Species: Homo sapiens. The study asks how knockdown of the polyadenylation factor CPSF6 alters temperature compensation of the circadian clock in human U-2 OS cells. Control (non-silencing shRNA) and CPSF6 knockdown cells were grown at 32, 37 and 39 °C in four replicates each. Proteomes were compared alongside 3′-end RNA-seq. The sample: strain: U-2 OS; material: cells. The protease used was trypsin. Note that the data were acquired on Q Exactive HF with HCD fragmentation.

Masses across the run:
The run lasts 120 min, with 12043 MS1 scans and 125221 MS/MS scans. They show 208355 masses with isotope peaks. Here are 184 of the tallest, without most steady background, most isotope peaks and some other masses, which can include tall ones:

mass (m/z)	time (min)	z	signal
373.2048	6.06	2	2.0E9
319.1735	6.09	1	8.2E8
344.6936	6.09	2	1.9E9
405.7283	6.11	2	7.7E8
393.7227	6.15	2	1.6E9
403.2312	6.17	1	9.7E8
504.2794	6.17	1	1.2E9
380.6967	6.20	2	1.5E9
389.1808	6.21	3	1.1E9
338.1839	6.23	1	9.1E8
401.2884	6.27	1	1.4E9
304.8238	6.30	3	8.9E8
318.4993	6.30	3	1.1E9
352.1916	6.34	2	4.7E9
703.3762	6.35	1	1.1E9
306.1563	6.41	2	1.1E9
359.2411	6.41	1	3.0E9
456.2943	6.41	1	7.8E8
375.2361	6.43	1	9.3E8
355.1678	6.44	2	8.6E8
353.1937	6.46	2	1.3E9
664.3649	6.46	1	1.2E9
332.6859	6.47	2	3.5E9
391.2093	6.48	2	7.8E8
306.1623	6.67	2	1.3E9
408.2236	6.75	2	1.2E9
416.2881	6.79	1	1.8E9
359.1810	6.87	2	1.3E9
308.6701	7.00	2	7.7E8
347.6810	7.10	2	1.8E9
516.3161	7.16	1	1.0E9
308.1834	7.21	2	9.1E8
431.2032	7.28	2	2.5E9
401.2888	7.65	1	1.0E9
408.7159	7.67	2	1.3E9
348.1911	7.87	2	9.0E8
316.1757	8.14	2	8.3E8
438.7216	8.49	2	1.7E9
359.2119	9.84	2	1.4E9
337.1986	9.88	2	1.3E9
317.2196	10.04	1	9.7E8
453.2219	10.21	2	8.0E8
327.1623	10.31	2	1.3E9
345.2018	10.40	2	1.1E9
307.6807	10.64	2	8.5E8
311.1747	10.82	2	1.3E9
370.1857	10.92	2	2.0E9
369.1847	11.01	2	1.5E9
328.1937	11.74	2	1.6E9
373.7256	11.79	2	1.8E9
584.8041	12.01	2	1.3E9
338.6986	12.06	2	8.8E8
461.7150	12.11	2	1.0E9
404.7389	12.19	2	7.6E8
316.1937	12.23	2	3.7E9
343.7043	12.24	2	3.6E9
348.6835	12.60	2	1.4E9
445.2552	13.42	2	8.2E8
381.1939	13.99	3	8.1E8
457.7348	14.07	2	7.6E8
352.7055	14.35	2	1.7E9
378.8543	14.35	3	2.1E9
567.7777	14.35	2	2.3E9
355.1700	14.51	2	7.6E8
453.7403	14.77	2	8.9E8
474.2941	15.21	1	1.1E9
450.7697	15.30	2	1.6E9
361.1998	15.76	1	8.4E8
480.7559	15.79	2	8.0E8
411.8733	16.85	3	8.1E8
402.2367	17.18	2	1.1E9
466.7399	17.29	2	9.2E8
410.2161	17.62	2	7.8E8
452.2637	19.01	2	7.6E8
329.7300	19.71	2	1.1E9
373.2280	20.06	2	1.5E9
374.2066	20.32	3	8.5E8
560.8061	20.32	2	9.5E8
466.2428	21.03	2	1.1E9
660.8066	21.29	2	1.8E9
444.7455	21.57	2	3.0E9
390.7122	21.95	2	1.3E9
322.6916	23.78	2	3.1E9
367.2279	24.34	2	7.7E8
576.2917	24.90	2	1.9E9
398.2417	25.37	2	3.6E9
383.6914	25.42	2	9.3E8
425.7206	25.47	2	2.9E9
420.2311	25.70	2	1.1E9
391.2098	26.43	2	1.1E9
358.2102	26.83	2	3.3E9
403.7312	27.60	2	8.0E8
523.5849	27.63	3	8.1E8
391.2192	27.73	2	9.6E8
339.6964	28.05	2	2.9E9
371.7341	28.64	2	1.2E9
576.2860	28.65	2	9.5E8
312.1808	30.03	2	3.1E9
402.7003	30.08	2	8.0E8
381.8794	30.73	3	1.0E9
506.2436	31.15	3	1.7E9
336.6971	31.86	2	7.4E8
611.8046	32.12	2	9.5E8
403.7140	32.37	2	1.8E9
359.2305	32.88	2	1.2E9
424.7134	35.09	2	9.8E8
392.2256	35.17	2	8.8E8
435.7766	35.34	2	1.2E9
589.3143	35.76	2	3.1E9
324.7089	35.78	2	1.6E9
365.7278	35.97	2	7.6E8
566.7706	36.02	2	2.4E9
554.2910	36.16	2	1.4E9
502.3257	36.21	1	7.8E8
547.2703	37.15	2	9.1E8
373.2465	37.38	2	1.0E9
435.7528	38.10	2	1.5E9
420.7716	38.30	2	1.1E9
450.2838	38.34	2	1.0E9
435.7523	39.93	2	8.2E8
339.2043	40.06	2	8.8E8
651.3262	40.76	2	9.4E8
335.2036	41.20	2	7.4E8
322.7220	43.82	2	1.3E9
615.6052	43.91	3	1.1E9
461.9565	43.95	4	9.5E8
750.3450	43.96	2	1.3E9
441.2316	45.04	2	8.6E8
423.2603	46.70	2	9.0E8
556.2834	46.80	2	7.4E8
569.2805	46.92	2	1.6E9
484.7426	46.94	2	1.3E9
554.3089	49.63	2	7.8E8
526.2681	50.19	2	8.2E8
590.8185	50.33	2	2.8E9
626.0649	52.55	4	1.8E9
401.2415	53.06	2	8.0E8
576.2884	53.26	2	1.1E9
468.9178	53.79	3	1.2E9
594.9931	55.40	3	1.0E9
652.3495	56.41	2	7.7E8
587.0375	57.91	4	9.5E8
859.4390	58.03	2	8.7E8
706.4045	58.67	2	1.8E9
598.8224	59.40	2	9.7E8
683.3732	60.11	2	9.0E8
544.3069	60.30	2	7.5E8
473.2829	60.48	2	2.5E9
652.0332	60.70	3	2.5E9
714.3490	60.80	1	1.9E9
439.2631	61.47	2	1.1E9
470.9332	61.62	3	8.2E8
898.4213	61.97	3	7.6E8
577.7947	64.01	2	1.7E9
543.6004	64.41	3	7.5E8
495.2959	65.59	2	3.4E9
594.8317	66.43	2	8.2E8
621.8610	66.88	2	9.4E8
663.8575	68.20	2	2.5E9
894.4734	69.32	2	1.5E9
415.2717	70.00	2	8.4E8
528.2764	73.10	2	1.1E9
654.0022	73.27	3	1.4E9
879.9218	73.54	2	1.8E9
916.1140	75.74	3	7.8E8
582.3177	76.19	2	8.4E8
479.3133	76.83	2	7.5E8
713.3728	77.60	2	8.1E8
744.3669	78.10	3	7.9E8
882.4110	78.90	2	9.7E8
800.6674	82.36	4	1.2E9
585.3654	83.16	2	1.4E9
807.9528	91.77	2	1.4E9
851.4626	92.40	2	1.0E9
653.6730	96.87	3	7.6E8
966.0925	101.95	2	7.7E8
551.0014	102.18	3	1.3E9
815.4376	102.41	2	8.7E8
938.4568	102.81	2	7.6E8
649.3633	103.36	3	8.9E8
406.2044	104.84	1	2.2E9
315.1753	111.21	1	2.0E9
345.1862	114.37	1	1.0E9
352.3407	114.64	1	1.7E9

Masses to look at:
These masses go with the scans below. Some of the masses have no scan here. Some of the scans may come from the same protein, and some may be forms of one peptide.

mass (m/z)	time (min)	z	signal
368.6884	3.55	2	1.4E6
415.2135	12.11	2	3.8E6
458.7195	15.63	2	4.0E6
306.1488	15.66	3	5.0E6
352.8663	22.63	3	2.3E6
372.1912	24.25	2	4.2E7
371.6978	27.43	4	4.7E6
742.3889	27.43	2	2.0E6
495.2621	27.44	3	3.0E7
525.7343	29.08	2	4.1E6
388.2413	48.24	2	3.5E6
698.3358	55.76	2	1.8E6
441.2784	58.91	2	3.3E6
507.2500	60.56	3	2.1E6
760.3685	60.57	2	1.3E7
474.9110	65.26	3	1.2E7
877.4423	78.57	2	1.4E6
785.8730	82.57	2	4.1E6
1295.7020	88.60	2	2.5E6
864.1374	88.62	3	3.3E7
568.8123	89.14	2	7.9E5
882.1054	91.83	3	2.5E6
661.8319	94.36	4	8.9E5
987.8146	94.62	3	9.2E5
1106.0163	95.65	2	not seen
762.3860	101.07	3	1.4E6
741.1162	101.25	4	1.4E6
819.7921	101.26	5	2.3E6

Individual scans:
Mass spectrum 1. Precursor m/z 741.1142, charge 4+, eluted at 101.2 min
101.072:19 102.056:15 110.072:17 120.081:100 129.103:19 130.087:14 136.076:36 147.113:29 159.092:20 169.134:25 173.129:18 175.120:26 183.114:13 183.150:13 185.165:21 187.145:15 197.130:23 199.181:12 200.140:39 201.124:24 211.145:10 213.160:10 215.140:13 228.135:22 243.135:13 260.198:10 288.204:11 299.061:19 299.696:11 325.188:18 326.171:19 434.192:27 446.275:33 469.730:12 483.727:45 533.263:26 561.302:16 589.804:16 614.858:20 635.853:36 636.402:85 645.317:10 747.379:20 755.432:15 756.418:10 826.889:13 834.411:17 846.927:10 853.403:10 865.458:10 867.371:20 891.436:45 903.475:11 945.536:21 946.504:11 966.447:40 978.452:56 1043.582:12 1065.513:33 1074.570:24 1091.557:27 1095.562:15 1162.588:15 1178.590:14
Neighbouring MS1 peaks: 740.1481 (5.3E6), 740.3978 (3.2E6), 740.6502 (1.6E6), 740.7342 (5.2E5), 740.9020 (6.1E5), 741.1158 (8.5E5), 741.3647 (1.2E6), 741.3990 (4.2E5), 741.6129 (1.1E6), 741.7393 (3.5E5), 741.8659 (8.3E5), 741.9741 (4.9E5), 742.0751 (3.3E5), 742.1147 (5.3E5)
Labelled peaks:
ion	m/z
y1 +R	175.12
y2 +L	288.20
y4 +GT	446.28
y5 +D	561.30
y6 +W	747.38
y7 +S	834.41
y8 +G	891.44
y10 +LS	1091.56
y11 +A	1162.59
b8	867.37
b8²⁺	434.19
b9 +V	966.45
b9²⁺	483.73
b10 +V	1065.51
b10²⁺	533.26
b11 +I	1178.59
b11²⁺	589.80
b16²⁺	826.89
internal IS-CO	173.13
internal IS-H2O	183.11
internal VI-CO	185.17
internal TL-CO	187.15
internal TL-H2O	197.13
internal IS	201.12
internal VI	213.16
internal TL	215.14
imm Q	101.07
imm H	110.07
imm F	120.08
imm W	159.09
Proposed peptide: GHSHFVSDVVISSDGQFALSGSWDGTLR - 0.99

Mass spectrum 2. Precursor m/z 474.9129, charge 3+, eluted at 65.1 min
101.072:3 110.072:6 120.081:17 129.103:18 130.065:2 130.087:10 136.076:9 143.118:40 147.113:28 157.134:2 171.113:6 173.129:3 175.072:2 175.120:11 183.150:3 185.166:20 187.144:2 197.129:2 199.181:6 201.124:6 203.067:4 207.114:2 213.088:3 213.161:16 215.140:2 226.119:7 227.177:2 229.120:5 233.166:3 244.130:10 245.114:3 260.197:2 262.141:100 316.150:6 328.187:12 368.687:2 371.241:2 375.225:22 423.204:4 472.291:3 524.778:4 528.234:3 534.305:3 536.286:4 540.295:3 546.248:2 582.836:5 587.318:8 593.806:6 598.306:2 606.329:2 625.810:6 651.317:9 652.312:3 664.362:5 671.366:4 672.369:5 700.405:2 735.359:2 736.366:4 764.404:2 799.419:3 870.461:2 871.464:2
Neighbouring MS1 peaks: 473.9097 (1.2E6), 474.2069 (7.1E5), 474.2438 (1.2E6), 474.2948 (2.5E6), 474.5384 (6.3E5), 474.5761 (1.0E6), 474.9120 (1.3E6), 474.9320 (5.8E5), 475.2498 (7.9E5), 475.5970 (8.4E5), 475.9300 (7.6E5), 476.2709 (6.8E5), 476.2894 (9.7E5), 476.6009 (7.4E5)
Labelled peaks:
ion	m/z
y1 +R	175.12
y3 +M[+15.9949]T	423.20
y4 +I	536.29
y5 +D	651.32
y6 +I	764.40
b2 +LS	201.12
b3 +D	316.15
b5 +ET	546.25
y4-CH4SO	472.29
y5-CH4SO	587.32
y6-CH4SO	700.41
b5-H2O	528.23
a2	173.13
Proposed peptide: LSDETLIDIM[+15.9949]TR - 0.90

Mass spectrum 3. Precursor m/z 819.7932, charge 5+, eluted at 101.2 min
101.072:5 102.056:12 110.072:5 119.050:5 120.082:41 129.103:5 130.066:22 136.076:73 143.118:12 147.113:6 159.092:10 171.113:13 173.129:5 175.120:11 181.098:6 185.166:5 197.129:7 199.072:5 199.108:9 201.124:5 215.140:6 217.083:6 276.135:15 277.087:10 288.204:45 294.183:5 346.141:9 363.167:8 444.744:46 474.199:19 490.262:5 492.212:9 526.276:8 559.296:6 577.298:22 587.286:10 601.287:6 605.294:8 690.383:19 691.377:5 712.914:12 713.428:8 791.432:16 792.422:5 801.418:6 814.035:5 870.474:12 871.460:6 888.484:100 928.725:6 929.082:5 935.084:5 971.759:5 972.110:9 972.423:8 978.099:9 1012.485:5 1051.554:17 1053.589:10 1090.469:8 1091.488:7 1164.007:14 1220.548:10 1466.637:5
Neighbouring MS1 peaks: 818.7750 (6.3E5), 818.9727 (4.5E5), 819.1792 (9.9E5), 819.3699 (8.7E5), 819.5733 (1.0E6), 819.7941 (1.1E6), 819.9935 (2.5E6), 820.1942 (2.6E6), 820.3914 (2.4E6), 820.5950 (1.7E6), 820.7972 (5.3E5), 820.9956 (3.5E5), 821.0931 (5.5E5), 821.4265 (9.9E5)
Labelled peaks:
ion	m/z
y1 +R	175.12
y2 +I	288.20
y4 +SD	490.26
y5 +S	577.30
y6 +I	690.38
y7 +T	791.43
y8 +P	888.48
y8²⁺	444.74
y9 +Y	1051.55
y9²⁺	526.28
b2 +ES	217.08
b4 +FQ	492.21
b5 +I	605.29
y8-H2O	870.47
y8-NH3	871.46
b2-H2O	199.07
b3-H2O	346.14
b4-H2O	474.20
b5-H2O	587.29
a1	102.06
internal PT-CO	171.11
internal IS-CO	173.13
internal PT-H2O	181.10
internal TI-H2O	197.13
internal PT	199.11
internal IS	201.12
internal TI	215.14
internal FQ	276.14
internal M[+15.9949]E	277.09
internal SFQ	363.17
internal PTISSD	601.29
imm Q	101.07
imm H	110.07
imm F	120.08
imm Y	136.08
imm W	159.09
Proposed peptide: ESFQIFLDELHEHGQLHSM[+15.9949]SSWM[+15.9949]ELYPTISSDIR - 0.90

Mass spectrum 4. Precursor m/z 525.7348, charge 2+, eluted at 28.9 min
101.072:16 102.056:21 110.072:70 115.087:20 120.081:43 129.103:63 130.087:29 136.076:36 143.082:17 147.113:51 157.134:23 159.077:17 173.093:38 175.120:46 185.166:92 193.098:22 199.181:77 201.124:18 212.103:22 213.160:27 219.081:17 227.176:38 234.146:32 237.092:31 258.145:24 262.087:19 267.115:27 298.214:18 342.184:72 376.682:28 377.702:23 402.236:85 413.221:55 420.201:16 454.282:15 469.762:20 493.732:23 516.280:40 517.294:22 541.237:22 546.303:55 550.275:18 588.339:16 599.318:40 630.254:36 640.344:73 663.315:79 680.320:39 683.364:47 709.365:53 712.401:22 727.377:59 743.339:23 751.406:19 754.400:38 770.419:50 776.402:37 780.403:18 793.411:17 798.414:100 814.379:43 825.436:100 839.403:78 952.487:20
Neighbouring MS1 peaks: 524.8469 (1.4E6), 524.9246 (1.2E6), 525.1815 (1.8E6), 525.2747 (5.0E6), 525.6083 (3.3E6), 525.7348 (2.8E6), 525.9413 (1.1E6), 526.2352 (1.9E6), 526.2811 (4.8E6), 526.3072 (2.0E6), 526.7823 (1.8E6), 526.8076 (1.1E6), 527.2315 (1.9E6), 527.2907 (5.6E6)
Labelled peaks:
ion	m/z
y2 +M[+15.9949]A	237.09
b5	630.25
b6 +I	743.34
b7 +A	814.38
y2-CH4SO	173.09
y2-H2O	219.08
parent-CH4SO²⁺	493.73
imm E	102.06
imm H	110.07
imm F	120.08
Proposed peptide: FSHEEIAM[+15.9949]A - 0.45; MSGEENPASK via the M+1 peak - 0.15

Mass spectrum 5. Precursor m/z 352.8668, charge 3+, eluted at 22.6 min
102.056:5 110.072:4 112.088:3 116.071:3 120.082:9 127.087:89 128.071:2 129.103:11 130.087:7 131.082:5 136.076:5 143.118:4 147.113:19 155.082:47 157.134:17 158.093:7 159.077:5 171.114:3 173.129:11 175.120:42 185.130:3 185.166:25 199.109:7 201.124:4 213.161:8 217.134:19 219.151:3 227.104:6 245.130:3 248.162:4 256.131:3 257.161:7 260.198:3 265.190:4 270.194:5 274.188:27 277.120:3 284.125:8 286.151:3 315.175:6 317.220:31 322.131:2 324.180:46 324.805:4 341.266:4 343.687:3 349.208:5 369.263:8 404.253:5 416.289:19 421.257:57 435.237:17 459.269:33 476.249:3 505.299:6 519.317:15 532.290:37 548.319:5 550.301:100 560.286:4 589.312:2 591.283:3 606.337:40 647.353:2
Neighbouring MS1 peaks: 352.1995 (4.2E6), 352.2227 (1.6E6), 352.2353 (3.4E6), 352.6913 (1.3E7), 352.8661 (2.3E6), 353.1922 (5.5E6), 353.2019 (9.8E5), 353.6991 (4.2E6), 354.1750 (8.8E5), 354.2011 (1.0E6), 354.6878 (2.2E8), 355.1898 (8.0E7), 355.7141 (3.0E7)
Labelled peaks:
ion	m/z
y1 +R	175.12
y2 +V	274.19
y4 +SD	476.25
b2 +RL	270.19
b3 +V	369.26
y1-NH3	158.09
y2-NH3	257.16
b2-NH3²⁺	127.09
a3	341.27
imm R-NH3	112.09
Proposed peptide: RLVPDSDVR - 0.99

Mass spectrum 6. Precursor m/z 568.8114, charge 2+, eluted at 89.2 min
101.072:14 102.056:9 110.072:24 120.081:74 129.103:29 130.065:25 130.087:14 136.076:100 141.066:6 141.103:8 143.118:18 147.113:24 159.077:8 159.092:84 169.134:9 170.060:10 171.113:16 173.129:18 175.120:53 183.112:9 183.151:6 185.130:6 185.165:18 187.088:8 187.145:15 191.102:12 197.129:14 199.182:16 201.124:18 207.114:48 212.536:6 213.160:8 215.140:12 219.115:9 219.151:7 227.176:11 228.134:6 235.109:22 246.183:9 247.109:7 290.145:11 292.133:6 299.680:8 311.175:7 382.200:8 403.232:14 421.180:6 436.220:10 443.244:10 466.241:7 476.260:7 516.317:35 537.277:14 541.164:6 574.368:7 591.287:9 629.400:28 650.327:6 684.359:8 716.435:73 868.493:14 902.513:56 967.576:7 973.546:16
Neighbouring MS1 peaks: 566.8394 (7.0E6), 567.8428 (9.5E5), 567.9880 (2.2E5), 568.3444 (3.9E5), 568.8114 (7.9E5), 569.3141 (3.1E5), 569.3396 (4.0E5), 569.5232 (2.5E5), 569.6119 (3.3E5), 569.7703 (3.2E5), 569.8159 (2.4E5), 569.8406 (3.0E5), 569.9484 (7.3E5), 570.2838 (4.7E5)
Labelled peaks:
ion	m/z
y1 +R	175.12
y2 +D	290.15
y3 +L	403.23
y4 +L	516.32
y5 +I	629.40
y6 +S	716.44
y7 +W	902.51
y8 +A	973.55
b2 +YA	235.11
y7-NH3²⁺	443.24
a2	207.11
internal SI-CO	173.13
internal SI-H2O	183.11
internal IL-CO	199.18
internal SI	201.12
internal IL	227.18
imm Y	136.08
imm W	159.09
Proposed peptide: YAWSILLDR - 0.99

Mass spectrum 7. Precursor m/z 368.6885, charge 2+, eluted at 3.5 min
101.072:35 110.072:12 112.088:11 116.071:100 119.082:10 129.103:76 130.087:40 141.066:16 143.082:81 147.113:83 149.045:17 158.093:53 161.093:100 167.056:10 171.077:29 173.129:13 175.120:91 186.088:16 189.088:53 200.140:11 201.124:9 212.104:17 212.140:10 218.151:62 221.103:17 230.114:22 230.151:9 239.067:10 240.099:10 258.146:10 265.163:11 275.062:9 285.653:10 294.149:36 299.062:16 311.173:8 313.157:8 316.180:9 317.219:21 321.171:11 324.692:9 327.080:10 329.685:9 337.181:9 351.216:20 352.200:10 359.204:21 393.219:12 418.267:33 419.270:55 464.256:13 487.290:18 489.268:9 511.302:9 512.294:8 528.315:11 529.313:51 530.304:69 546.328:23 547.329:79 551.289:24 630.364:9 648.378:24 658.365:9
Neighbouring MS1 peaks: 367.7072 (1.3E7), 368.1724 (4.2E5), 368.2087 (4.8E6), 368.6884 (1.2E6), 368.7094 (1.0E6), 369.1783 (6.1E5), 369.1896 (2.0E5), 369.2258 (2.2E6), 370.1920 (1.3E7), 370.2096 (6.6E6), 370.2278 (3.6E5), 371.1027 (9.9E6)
Labelled peaks:
ion	m/z
y1 +K	147.11
y2 +M[+15.9949]	294.15
y3 +V	393.22
y4 +A	464.26
y5 +S	551.29
b2 +NA	186.09
y1-H2O	129.10
y1-NH3	130.09
y2-CH4SO	230.15
y5-CH4SO	487.29
a2	158.09
Proposed peptide: NASAVM[+15.9949]K - 0.99

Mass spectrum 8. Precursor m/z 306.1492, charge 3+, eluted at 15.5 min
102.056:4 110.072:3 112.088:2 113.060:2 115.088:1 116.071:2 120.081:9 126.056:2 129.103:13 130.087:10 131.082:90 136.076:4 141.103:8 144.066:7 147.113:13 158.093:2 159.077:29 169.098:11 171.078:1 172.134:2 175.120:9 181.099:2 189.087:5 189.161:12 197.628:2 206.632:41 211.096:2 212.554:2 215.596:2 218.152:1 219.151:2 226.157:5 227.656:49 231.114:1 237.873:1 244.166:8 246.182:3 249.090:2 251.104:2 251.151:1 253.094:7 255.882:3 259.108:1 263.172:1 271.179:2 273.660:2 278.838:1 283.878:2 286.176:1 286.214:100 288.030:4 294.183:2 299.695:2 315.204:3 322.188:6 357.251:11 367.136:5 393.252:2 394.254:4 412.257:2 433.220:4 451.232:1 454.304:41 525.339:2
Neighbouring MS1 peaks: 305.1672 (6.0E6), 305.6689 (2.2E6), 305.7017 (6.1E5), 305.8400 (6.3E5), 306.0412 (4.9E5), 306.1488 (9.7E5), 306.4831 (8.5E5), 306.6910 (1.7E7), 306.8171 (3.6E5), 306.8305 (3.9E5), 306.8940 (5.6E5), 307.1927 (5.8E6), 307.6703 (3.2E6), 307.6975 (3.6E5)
Labelled peaks:
ion	m/z
y1 +R	175.12
y2 +F	322.19
y3 +E	451.23
b2 +DH	253.09
b3 +N	367.14
y1-NH3	158.09
y3-H2O	433.22
imm E	102.06
imm H	110.07
imm R-NH3	112.09
imm F	120.08
Proposed peptide: DHNVEFR - 0.90

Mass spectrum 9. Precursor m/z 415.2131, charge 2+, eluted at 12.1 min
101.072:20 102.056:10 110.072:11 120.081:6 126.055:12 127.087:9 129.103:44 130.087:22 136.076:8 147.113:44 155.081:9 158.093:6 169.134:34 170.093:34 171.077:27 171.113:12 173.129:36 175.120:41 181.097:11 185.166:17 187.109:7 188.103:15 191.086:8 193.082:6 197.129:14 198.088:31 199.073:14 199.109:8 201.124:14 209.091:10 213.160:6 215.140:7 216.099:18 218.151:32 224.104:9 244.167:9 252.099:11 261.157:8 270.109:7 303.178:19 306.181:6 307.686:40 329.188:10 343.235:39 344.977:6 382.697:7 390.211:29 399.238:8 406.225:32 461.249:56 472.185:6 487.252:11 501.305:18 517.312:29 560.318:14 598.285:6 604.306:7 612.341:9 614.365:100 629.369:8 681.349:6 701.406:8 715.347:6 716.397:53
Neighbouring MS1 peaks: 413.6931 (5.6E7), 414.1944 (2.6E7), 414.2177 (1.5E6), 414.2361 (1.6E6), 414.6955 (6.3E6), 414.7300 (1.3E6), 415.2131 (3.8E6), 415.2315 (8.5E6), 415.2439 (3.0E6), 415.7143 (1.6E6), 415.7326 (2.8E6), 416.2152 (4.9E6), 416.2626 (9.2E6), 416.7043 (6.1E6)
Labelled peaks:
ion	m/z
y1 +R	175.12
y3 +PG	329.19
b3 +GAS	216.10
b7	598.29
y1-NH3	158.09
b3-H2O	198.09
a2	101.07
a3	188.10
imm E	102.06
Proposed peptide: GASGVEPGR - 0.85

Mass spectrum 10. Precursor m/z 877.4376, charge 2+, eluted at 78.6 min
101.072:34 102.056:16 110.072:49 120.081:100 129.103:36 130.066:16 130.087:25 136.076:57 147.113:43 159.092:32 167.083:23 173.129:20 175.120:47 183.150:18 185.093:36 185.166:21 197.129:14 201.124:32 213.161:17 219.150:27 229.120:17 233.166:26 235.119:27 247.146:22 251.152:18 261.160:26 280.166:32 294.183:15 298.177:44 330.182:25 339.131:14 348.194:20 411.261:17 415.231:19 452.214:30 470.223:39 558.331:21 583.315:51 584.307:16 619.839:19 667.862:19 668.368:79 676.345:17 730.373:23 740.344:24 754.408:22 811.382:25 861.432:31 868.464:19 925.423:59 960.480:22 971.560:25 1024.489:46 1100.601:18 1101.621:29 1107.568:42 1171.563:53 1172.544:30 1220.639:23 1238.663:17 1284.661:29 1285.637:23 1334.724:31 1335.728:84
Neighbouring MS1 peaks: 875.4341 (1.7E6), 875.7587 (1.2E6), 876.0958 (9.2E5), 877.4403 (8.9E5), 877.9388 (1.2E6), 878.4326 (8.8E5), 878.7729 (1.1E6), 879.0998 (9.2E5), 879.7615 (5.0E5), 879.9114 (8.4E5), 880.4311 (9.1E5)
Labelled peaks:
ion	m/z
y1 +K	147.11
y2 +F	294.18
y6	740.34
y7 +A	811.38
y8 +N	925.42
y9 +V	1024.49
y10 +F	1171.56
y11 +L	1284.66
b5	470.22
b6 +L	583.32
b7 +F	730.37
y1-H2O	129.10
y1-NH3	130.09
y6-CH4SO	676.35
y10-CH4SO	1107.57
b4-H2O	339.13
b5-H2O	452.21
internal PSL-H2O	280.17
internal PSL	298.18
internal PSLL	411.26
internal PSLLF	558.33
imm Q	101.07
imm F	120.08
Proposed peptide: GDPSLLFVNAGM[+15.9949]NQFK - 0.99

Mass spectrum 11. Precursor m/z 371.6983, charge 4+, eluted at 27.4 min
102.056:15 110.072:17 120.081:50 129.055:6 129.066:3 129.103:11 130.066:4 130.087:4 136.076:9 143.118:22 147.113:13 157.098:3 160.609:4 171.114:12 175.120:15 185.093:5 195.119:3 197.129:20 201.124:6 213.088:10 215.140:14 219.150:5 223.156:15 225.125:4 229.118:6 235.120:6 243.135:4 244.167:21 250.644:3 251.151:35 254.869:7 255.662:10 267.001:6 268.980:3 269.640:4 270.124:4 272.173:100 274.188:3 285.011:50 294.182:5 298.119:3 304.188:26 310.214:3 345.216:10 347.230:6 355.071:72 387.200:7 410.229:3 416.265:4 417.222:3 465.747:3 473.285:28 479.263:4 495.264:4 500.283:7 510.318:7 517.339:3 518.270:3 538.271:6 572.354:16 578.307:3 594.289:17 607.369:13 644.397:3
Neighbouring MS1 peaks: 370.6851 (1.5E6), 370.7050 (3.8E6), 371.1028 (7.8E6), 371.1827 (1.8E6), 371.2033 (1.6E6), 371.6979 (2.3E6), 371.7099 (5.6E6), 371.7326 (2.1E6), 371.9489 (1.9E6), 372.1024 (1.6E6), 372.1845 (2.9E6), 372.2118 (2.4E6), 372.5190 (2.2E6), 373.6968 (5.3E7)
Labelled peaks:
ion	m/z
y1 +R	175.12
y2 +V	274.19
y4 +HV	510.32
y4²⁺	255.66
y5 +P	607.37
y5²⁺	304.19
y7²⁺ +PD	410.23
b2 +HL	251.15
y8-H2O²⁺	465.75
b4-H2O	417.22
b5-H2O	518.27
a2	223.16
parent³⁺	495.26
imm E	102.06
imm H	110.07
Proposed peptide: HLPSTEPDPHVVR - 0.99

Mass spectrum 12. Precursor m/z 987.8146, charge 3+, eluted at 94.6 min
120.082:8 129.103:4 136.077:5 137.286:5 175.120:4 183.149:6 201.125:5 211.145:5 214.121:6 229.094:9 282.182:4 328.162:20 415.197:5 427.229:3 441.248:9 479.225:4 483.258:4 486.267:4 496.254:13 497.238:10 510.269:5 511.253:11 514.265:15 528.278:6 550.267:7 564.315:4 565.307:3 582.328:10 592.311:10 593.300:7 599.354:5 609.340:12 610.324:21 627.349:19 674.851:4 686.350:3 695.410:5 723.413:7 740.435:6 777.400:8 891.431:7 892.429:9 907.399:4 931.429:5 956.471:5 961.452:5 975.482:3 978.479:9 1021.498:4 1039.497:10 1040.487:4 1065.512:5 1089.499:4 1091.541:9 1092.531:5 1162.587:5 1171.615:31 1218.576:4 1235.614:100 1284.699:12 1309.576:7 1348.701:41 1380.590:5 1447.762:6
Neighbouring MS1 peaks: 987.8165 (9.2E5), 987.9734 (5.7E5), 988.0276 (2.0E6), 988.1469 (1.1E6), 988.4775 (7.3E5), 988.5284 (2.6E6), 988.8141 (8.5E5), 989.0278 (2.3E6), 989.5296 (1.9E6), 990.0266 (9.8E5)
Same neutral mass as scan 1, at another charge, but 7 min earlier. The peaks in common include scan 1's b10, y1, y8, y10 and y11.
Labelled peaks:
ion	m/z
y1 +R	175.12
y8	891.43
y9 +S	978.48
y10 +L	1091.54
y11 +A	1162.59
y17²⁺	892.43
b10	1065.51
y9-NH3	961.45
y20-NH3²⁺	1039.50
imm F	120.08
Proposed peptide: GHSHFVSDVVISSDGQFALSGSWDGTLR - 0.90
Likely interfering peptide: ISVNNVLPVFDNLM[+15.9949]QQK (2+, m/z 988.03): b2 201.13, b5 528.28, y4 550.27, b6 627.35, b7 740.44, y10 1235.61, y11 1348.70, y12 1447.76

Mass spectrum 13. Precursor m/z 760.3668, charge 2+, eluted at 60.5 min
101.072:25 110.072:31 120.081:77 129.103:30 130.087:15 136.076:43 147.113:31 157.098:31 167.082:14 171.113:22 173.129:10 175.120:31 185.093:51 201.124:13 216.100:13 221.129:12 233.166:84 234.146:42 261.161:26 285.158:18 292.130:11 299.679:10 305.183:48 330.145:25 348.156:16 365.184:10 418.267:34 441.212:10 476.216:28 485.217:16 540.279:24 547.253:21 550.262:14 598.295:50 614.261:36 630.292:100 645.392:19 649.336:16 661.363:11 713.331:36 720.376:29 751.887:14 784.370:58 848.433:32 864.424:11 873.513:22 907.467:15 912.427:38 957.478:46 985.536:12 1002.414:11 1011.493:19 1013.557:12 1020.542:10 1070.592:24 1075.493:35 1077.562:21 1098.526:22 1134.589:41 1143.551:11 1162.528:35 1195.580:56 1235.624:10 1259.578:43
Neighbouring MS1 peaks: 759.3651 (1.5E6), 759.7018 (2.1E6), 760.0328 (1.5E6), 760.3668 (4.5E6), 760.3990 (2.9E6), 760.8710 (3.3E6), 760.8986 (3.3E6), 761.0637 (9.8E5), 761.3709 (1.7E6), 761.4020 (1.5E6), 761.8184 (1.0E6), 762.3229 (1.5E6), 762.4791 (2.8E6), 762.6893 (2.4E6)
Labelled peaks:
ion	m/z
y1 +R	175.12
y3 +YM[+15.9949]	485.22
y4 +E	614.26
y5 +V	713.33
y6 +A	784.37
y7 +Q	912.43
y8 +Y	1075.49
y9 +S	1162.53
y10 +P	1259.58
y10²⁺	630.29
b2 +FL	261.16
y4-CH4SO	550.26
y5-CH4SO	649.34
y7-CH4SO	848.43
y8-CH4SO	1011.49
y9-CH4SO	1098.53
y10-CH4SO	1195.58
y10-CH4SO²⁺	598.30
a2	233.17
internal PSY-H2O	330.15
internal PSY	348.16
internal PSYQ	476.22
internal PSYQA	547.25
imm Q	101.07
imm F	120.08
imm Y	136.08
Proposed peptide: FLPSYQAVEYM[+15.9949]R - 0.99
Likely interfering peptide: IGNTGGM[+15.9949]LDNILASK (2+, m/z 760.40): y1 147.11, b2 171.11, y2 234.15, b3 285.16, y3 305.18, y4 418.27, y6 645.39, y8 873.51, y9 1020.54, y10 1077.56, y11 1134.59

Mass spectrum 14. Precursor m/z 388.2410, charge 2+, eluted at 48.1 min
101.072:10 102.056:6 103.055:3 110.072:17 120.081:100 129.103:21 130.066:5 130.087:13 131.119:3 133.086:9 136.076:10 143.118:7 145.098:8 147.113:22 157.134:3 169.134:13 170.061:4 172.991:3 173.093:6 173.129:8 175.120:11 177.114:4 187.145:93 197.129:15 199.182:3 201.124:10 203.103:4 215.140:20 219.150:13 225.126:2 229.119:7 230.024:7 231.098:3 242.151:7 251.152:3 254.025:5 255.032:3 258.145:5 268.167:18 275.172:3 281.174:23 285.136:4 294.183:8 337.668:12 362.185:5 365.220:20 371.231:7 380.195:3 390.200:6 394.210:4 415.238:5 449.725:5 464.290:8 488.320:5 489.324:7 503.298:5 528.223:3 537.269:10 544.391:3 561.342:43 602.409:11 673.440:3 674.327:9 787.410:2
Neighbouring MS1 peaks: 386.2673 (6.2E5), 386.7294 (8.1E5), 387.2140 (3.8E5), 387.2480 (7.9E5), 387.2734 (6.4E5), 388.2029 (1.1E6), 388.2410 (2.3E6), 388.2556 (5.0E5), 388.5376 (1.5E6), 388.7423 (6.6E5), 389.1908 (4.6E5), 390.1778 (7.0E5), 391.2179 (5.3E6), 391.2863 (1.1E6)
Labelled peaks:
ion	m/z
y1 +K	147.11
y2 +F	294.18
y3 +A	365.22
y4 +V	464.29
y5 +P	561.34
y5²⁺	281.17
b2 +TL	215.14
y1-H2O	129.10
y1-NH3	130.09
b2-H2O	197.13
a2	187.15
internal PVA	268.17
internal PVAF	415.24
imm F	120.08
Proposed peptide: TLPVAFK - 0.99
Likely interfering peptide: FVEIHFNEK (3+, m/z 388.20): y3 390.20, y4 537.27, y5 674.33, y6 787.41

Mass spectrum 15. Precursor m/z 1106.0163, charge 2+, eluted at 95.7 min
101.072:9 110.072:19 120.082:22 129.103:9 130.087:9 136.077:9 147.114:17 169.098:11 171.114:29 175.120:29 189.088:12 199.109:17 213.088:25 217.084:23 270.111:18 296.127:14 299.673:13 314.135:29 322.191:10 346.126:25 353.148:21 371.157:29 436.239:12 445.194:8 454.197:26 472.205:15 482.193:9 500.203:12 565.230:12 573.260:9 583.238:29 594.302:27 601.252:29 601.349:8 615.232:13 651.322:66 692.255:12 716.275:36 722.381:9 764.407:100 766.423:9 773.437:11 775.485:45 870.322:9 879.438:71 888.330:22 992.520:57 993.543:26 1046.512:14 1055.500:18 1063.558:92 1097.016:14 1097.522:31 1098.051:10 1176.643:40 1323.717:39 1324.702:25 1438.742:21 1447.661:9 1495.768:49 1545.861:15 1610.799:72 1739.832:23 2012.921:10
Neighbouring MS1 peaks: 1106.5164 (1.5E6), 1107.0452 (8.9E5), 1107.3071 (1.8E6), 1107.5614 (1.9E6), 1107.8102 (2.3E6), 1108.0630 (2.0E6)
Labelled peaks:
ion	m/z
y1 +R	175.12
y2 +F	322.19
y3 +N	436.24
y5 +GT	594.30
y6 +G	651.32
y7 +L	764.41
y8 +D	879.44
y9 +L	992.52
y10 +A	1063.56
y11 +L	1176.64
y12 +F	1323.72
y13 +D	1438.74
y14 +G	1495.77
y15 +N[+0.9840]	1610.80
y16 +E	1739.83
y19 +DGT	2012.92
y20²⁺ +P	1055.50
b2 +TP	199.11
b3 +D	314.14
b4 +G	371.16
b5 +T	472.21
b6 +E	601.25
b7 +N[+0.9840]	716.28
b9 +GD	888.33
y10-NH3	1046.51
b3-H2O	296.13
b4-H2O	353.15
b5-H2O	454.20
b6-H2O	583.24
b9-H2O	870.32
a2	171.11
parent-H2O²⁺	1097.02
parent-NH3²⁺	1097.52
internal PD	213.09
internal PDG	270.11
internal TEN[+0.9840]	346.13
internal PDGTE	500.20
internal PDGTEN[+0.9840]	615.23
imm F	120.08
Proposed peptide: TPDGTEN[+0.9840]GDFLALDLGGTNFR - 0.99

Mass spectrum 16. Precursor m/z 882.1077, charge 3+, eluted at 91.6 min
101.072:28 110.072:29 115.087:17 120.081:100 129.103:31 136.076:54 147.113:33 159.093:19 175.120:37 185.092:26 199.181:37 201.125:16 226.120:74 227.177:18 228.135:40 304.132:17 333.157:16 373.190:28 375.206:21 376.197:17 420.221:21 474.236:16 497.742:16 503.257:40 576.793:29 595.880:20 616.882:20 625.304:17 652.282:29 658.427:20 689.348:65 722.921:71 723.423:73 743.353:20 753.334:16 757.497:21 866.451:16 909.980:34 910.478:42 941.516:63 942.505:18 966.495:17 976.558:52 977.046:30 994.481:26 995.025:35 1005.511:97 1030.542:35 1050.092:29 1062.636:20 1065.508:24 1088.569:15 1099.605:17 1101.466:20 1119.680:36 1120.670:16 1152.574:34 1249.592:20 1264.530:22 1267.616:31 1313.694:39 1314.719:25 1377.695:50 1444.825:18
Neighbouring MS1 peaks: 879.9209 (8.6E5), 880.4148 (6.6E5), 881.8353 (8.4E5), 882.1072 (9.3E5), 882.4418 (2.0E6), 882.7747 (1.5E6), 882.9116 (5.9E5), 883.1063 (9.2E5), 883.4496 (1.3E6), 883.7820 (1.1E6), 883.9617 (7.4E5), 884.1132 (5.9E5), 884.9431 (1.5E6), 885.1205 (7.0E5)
Labelled peaks:
ion	m/z
y1 +R	175.12
y4 +SAS	420.22
y9	1005.51
y9²⁺	503.26
y10 +F	1152.57
y10²⁺	576.79
y12 +PQ	1377.70
y12²⁺	689.35
b6	652.28
b7 +T	753.33
b9 +QI	994.48
b9²⁺	497.74
b10 +A	1065.51
b12 +TT	1267.62
y12-CH4SO	1313.69
b12-H2O	1249.59
b12-H2O²⁺	625.30
internal PQF	373.19
internal TPQF	474.24
imm Q	101.07
imm H	110.07
imm F	120.08
imm W	159.09
Proposed peptide: GHN[+0.9840]GWVTQIATTPQFPDM[+15.9949]ILSASR - 0.80

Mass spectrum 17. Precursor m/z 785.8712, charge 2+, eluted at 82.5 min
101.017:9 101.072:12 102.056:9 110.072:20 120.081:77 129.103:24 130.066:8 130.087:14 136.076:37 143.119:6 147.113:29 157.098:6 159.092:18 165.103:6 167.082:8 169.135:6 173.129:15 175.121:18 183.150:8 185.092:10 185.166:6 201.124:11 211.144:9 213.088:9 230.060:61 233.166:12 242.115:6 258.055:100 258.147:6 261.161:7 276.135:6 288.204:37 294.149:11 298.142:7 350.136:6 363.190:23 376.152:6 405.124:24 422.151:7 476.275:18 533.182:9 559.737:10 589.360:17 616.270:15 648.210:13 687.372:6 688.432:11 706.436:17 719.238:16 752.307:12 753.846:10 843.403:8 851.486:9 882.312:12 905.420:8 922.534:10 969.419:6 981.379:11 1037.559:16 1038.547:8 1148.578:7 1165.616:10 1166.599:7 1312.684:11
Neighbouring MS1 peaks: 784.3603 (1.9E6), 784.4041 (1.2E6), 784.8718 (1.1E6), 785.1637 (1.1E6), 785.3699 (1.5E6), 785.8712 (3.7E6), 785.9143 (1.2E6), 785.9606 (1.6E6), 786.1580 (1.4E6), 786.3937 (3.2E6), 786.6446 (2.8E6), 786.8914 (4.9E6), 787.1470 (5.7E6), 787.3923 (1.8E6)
Labelled peaks:
ion	m/z
y1 +K	147.11
y2 +M[+15.9949]	294.15
y8	969.42
b2 +IP	211.14
y1-H2O	129.10
y1-NH3	130.09
y8-CH4SO	905.42
a2	183.15
imm Y	136.08
imm W	159.09
Proposed peptide: IPDYLWM[+15.9949]GLDGM[+15.9949]K - 0.90

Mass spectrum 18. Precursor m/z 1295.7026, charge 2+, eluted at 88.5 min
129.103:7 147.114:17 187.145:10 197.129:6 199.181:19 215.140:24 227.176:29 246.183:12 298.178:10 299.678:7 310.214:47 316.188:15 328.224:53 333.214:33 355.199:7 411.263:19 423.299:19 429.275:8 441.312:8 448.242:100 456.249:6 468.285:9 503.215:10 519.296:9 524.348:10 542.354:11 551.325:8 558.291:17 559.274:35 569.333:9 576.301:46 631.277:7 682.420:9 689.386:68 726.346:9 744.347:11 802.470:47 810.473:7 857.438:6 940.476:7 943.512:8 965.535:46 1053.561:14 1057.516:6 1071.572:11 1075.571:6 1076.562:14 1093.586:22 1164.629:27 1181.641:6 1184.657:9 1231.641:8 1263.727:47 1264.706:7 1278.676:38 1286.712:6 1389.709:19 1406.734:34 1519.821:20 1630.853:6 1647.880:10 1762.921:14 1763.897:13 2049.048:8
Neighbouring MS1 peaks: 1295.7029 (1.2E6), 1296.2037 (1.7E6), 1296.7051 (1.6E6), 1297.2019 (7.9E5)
Labelled peaks:
ion	m/z
y1 +K	147.11
y2 +V	246.18
y3 +S	333.21
b2 +II	227.18
b3 +T	328.22
b4 +I	441.31
b5 +T	542.35
b9	943.51
b10 +Q	1071.57
b11 +I	1184.66
y1-H2O	129.10
y3-NH3	316.19
y5-NH3	558.29
b3-H2O	310.21
b4-H2O	423.30
b5-H2O	524.35
b7-H2O	682.42
b8-H2O	810.47
b10-H2O	1053.56
a2	199.18
internal ITIT	429.28
Proposed peptide: IITITGTQDQIQNAQYLLQNSVK via the M+1 peak - 0.90

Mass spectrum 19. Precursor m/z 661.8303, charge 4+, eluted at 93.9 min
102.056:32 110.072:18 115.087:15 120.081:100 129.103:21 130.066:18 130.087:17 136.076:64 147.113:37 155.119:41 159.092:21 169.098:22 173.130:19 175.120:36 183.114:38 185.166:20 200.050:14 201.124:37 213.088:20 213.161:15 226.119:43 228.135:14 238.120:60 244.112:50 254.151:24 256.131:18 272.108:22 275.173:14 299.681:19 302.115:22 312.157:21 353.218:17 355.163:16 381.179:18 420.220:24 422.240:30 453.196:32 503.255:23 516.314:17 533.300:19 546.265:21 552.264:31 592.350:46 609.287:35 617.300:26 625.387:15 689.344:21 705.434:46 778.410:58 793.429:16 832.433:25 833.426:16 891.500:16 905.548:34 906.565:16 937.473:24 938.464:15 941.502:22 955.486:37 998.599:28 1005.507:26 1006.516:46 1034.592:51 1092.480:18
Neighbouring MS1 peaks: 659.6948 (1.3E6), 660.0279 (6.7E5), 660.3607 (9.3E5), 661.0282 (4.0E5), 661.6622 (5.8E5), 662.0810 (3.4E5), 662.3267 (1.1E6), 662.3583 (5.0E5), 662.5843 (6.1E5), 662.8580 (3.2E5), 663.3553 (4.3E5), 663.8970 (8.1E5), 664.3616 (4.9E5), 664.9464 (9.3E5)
Labelled peaks:
ion	m/z
y1 +R	175.12
y4 +SAS	420.22
y5 +L	533.30
y7 +M[+15.9949]I	793.43
y9 +PD	1005.51
y9²⁺	503.26
y12²⁺ +PQF	689.34
y9-CH4SO	941.50
y17-H2O²⁺	937.47
imm H	110.07
imm F	120.08
imm W	159.09
Proposed peptide: GHN[+0.9840]GWVTQIATTPQFPDM[+15.9949]ILSASR - 0.65

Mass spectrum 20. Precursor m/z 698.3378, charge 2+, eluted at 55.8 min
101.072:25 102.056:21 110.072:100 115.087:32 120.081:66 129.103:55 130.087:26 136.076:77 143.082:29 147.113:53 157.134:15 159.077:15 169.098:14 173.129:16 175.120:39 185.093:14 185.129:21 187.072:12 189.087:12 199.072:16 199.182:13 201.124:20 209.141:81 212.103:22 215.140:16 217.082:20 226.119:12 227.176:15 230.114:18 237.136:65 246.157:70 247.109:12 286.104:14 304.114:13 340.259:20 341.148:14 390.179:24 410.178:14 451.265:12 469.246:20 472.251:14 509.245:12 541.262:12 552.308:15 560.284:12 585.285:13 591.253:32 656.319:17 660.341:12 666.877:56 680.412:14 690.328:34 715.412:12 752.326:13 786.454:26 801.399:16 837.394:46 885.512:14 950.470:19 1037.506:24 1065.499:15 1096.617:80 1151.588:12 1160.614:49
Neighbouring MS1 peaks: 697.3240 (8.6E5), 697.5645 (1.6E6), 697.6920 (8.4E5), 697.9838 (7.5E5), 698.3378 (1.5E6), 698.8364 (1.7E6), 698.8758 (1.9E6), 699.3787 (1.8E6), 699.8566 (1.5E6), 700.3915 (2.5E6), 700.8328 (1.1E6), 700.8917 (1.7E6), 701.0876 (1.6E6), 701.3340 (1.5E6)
Labelled peaks:
ion	m/z
y3 +HAY	390.18
y5 +SN	591.25
y6 +V	690.33
y7 +F	837.39
y8 +L	950.47
y9 +S	1037.51
b2 +AA	143.08
b3 +S	230.11
b3-H2O	212.10
b4-H2O	341.15
b6-H2O	541.26
a2	115.09
internal SES-H2O	286.10
internal SES	304.11
internal SNHA	410.18
imm E	102.06
imm H	110.07
imm F	120.08
imm Y	136.08
Proposed peptide: AASESLFVSNHAY - 0.99

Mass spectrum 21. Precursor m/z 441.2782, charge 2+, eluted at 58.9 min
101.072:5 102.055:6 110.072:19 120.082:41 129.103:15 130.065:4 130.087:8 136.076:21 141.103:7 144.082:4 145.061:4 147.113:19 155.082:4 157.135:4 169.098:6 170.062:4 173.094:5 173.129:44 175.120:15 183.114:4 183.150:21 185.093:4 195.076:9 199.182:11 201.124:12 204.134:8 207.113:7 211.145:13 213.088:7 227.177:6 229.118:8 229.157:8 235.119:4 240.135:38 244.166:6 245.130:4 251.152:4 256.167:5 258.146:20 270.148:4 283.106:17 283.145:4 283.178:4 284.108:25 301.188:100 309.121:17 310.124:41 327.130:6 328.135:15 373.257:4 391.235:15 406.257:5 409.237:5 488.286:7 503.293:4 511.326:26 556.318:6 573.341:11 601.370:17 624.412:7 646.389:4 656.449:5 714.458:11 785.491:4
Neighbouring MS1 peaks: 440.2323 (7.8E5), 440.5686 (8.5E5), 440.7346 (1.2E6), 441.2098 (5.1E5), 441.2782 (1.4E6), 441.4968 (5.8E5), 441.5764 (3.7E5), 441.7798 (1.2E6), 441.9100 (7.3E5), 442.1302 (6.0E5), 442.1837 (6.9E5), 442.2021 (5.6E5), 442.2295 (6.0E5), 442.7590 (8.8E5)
Labelled peaks:
ion	m/z
y1 +K	147.11
y2 +G	204.13
y3 +P	301.19
y5 +PI	511.33
y5²⁺	256.17
y6 +L	624.41
b2 +GS	145.06
b3 +L	258.15
y1-H2O	129.10
y1-NH3	130.09
y3-H2O	283.18
b3-H2O	240.14
Proposed peptide: GSLLPIPGK - 0.99

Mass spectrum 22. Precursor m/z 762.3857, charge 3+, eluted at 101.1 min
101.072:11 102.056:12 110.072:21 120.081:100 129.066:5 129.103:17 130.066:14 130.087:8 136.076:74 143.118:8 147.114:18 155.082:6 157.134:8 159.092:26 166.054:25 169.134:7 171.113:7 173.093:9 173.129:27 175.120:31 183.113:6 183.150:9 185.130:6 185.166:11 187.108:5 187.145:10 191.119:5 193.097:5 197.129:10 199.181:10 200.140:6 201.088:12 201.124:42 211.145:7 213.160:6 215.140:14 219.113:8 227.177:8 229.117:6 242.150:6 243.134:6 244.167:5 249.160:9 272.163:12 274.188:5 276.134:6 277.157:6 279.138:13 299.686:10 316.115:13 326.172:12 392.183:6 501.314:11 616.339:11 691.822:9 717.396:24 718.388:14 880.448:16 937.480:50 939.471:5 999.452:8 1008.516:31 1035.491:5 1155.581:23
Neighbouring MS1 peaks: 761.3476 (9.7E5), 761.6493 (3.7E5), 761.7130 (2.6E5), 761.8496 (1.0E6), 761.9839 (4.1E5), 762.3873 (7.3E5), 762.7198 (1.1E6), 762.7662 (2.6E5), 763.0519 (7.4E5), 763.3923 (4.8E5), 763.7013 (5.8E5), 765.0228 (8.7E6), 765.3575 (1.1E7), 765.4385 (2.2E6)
Labelled peaks:
ion	m/z
y1 +R	175.12
y2 +V	274.19
y4 +NL	501.31
y5 +D	616.34
y6 +T	717.40
y7 +Y	880.45
y8 +G	937.48
y9 +A	1008.52
y10 +F	1155.58
b2 +SL	201.12
b3 +A	272.16
b2-H2O	183.11
b10-H2O	999.45
a2	173.13
a3	244.17
internal AG	129.07
internal LA-CO	157.13
internal LA	185.13
internal LV-CO	185.17
internal TL-CO	187.15
internal FA-CO	191.12
internal TL-H2O	197.13
internal LV	213.16
internal TL	215.14
internal FA	219.11
internal FAG	276.13
imm Q	101.07
imm F	120.08
imm Y	136.08
imm W	159.09
Proposed peptide: SLAWSADGQTLFAGYTDNLVR - 0.99

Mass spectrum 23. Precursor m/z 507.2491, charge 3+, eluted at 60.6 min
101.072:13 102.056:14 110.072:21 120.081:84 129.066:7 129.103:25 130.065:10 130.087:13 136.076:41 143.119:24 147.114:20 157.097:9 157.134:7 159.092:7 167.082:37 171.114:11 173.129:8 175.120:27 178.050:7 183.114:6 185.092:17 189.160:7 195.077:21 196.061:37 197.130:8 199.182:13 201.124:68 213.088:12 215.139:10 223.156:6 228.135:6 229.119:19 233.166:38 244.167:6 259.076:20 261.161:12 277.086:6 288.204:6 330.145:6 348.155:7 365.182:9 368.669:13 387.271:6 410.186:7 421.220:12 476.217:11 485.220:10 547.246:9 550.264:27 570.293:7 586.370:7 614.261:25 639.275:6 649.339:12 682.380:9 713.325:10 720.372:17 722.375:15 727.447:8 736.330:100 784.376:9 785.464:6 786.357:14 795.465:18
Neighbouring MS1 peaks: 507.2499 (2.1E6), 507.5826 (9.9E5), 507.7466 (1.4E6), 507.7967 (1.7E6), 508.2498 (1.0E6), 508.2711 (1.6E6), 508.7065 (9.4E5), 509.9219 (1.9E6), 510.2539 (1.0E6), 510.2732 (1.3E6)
The same neutral mass as scan 13, in a different charge state and at about the same time. Recurring here: that scan's b2, y1, y3, y4, y5 and y6.
Labelled peaks:
ion	m/z
y1 +R	175.12
y3 +YM[+15.9949]	485.22
y4 +E	614.26
y5 +V	713.33
y6 +A	784.38
b2 +FL	261.16
y3-CH4SO	421.22
y4-CH4SO	550.26
y6-CH4SO	720.37
a2	233.17
internal PSY-H2O	330.15
internal PSY	348.16
internal PSYQ	476.22
imm Q	101.07
imm E	102.06
imm F	120.08
imm Y	136.08
Proposed peptide: FLPSYQAVEYM[+15.9949]R - 0.99

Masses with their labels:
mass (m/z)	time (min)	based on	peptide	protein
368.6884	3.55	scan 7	NASAVM[+15.9949]K	RUNX2 (or a close relative)
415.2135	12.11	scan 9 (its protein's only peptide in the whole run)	GASGVEPGR	MCRS1 (rests on one peptide)
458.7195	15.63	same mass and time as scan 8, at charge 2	DHNVEFR	MRPL22
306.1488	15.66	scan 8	DHNVEFR	MRPL22
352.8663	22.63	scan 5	RLVPDSDVR	HK1
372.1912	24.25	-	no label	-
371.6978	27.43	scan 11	HLPSTEPDPHVVR	HNRNPUL1
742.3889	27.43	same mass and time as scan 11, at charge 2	HLPSTEPDPHVVR	HNRNPUL1
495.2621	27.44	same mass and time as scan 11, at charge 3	HLPSTEPDPHVVR	HNRNPUL1
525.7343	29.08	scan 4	FSHEEIAM[+15.9949]A (only a guess)	ALDOA, if the peptide is right
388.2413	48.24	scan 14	TLPVAFK	RUNX2 (or a close relative)
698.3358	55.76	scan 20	AASESLFVSNHAY	ALDOA
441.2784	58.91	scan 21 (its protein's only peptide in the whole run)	GSLLPIPGK	YIPF1 (rests on one peptide)
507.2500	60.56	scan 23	FLPSYQAVEYM[+15.9949]R	AGA
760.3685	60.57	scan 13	FLPSYQAVEYM[+15.9949]R	AGA
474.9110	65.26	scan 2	LSDETLIDIM[+15.9949]TR	HK1
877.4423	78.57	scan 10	GDPSLLFVNAGM[+15.9949]NQFK	AARS2
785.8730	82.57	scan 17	IPDYLWM[+15.9949]GLDGM[+15.9949]K	LSS
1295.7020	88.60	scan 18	IITITGTQDQIQNAQYLLQNSVK via the M+1 peak	HNRNPK
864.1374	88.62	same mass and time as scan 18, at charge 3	IITITGTQDQIQNAQYLLQNSVK via the M+1 peak	HNRNPK
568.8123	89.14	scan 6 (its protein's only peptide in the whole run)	YAWSILLDR	DPP8 (rests on one peptide)
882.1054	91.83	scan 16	GHN[+0.9840]GWVTQIATTPQFPDM[+15.9949]ILSASR (uncertain)	RACK1, if the peptide is right
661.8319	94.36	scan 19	GHN[+0.9840]GWVTQIATTPQFPDM[+15.9949]ILSASR (uncertain)	RACK1, if the peptide is right
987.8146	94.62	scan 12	GHSHFVSDVVISSDGQFALSGSWDGTLR	RACK1
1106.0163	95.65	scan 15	TPDGTEN[+0.9840]GDFLALDLGGTNFR	HK1
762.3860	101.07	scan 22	SLAWSADGQTLFAGYTDNLVR	RACK1
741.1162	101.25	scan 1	GHSHFVSDVVISSDGQFALSGSWDGTLR	RACK1
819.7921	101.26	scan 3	ESFQIFLDELHEHGQLHSM[+15.9949]SSWM[+15.9949]ELYPTISSDIR	PRPF40A

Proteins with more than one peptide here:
- Scans 1, 12 and 22: 2 peptides of Small ribosomal subunit protein RACK1 (RACK1, P63244). These scans cover residues 61-88 and 288-308 of its 317 residues. Scans 16 and 19 may belong here too.
- Scans 2, 5 and 15: 3 peptides of Hexokinase-1 (HK1, P19367). These scans cover residues 31-42, 433-441 and 519-539 of its 917 residues.
- Scans 7 and 14: 2 peptides of Runt-related transcription factor 2 (RUNX2, Q13950). These scans cover residues 135-141 and 170-176 of its 521 residues. Each could also come from a close relative.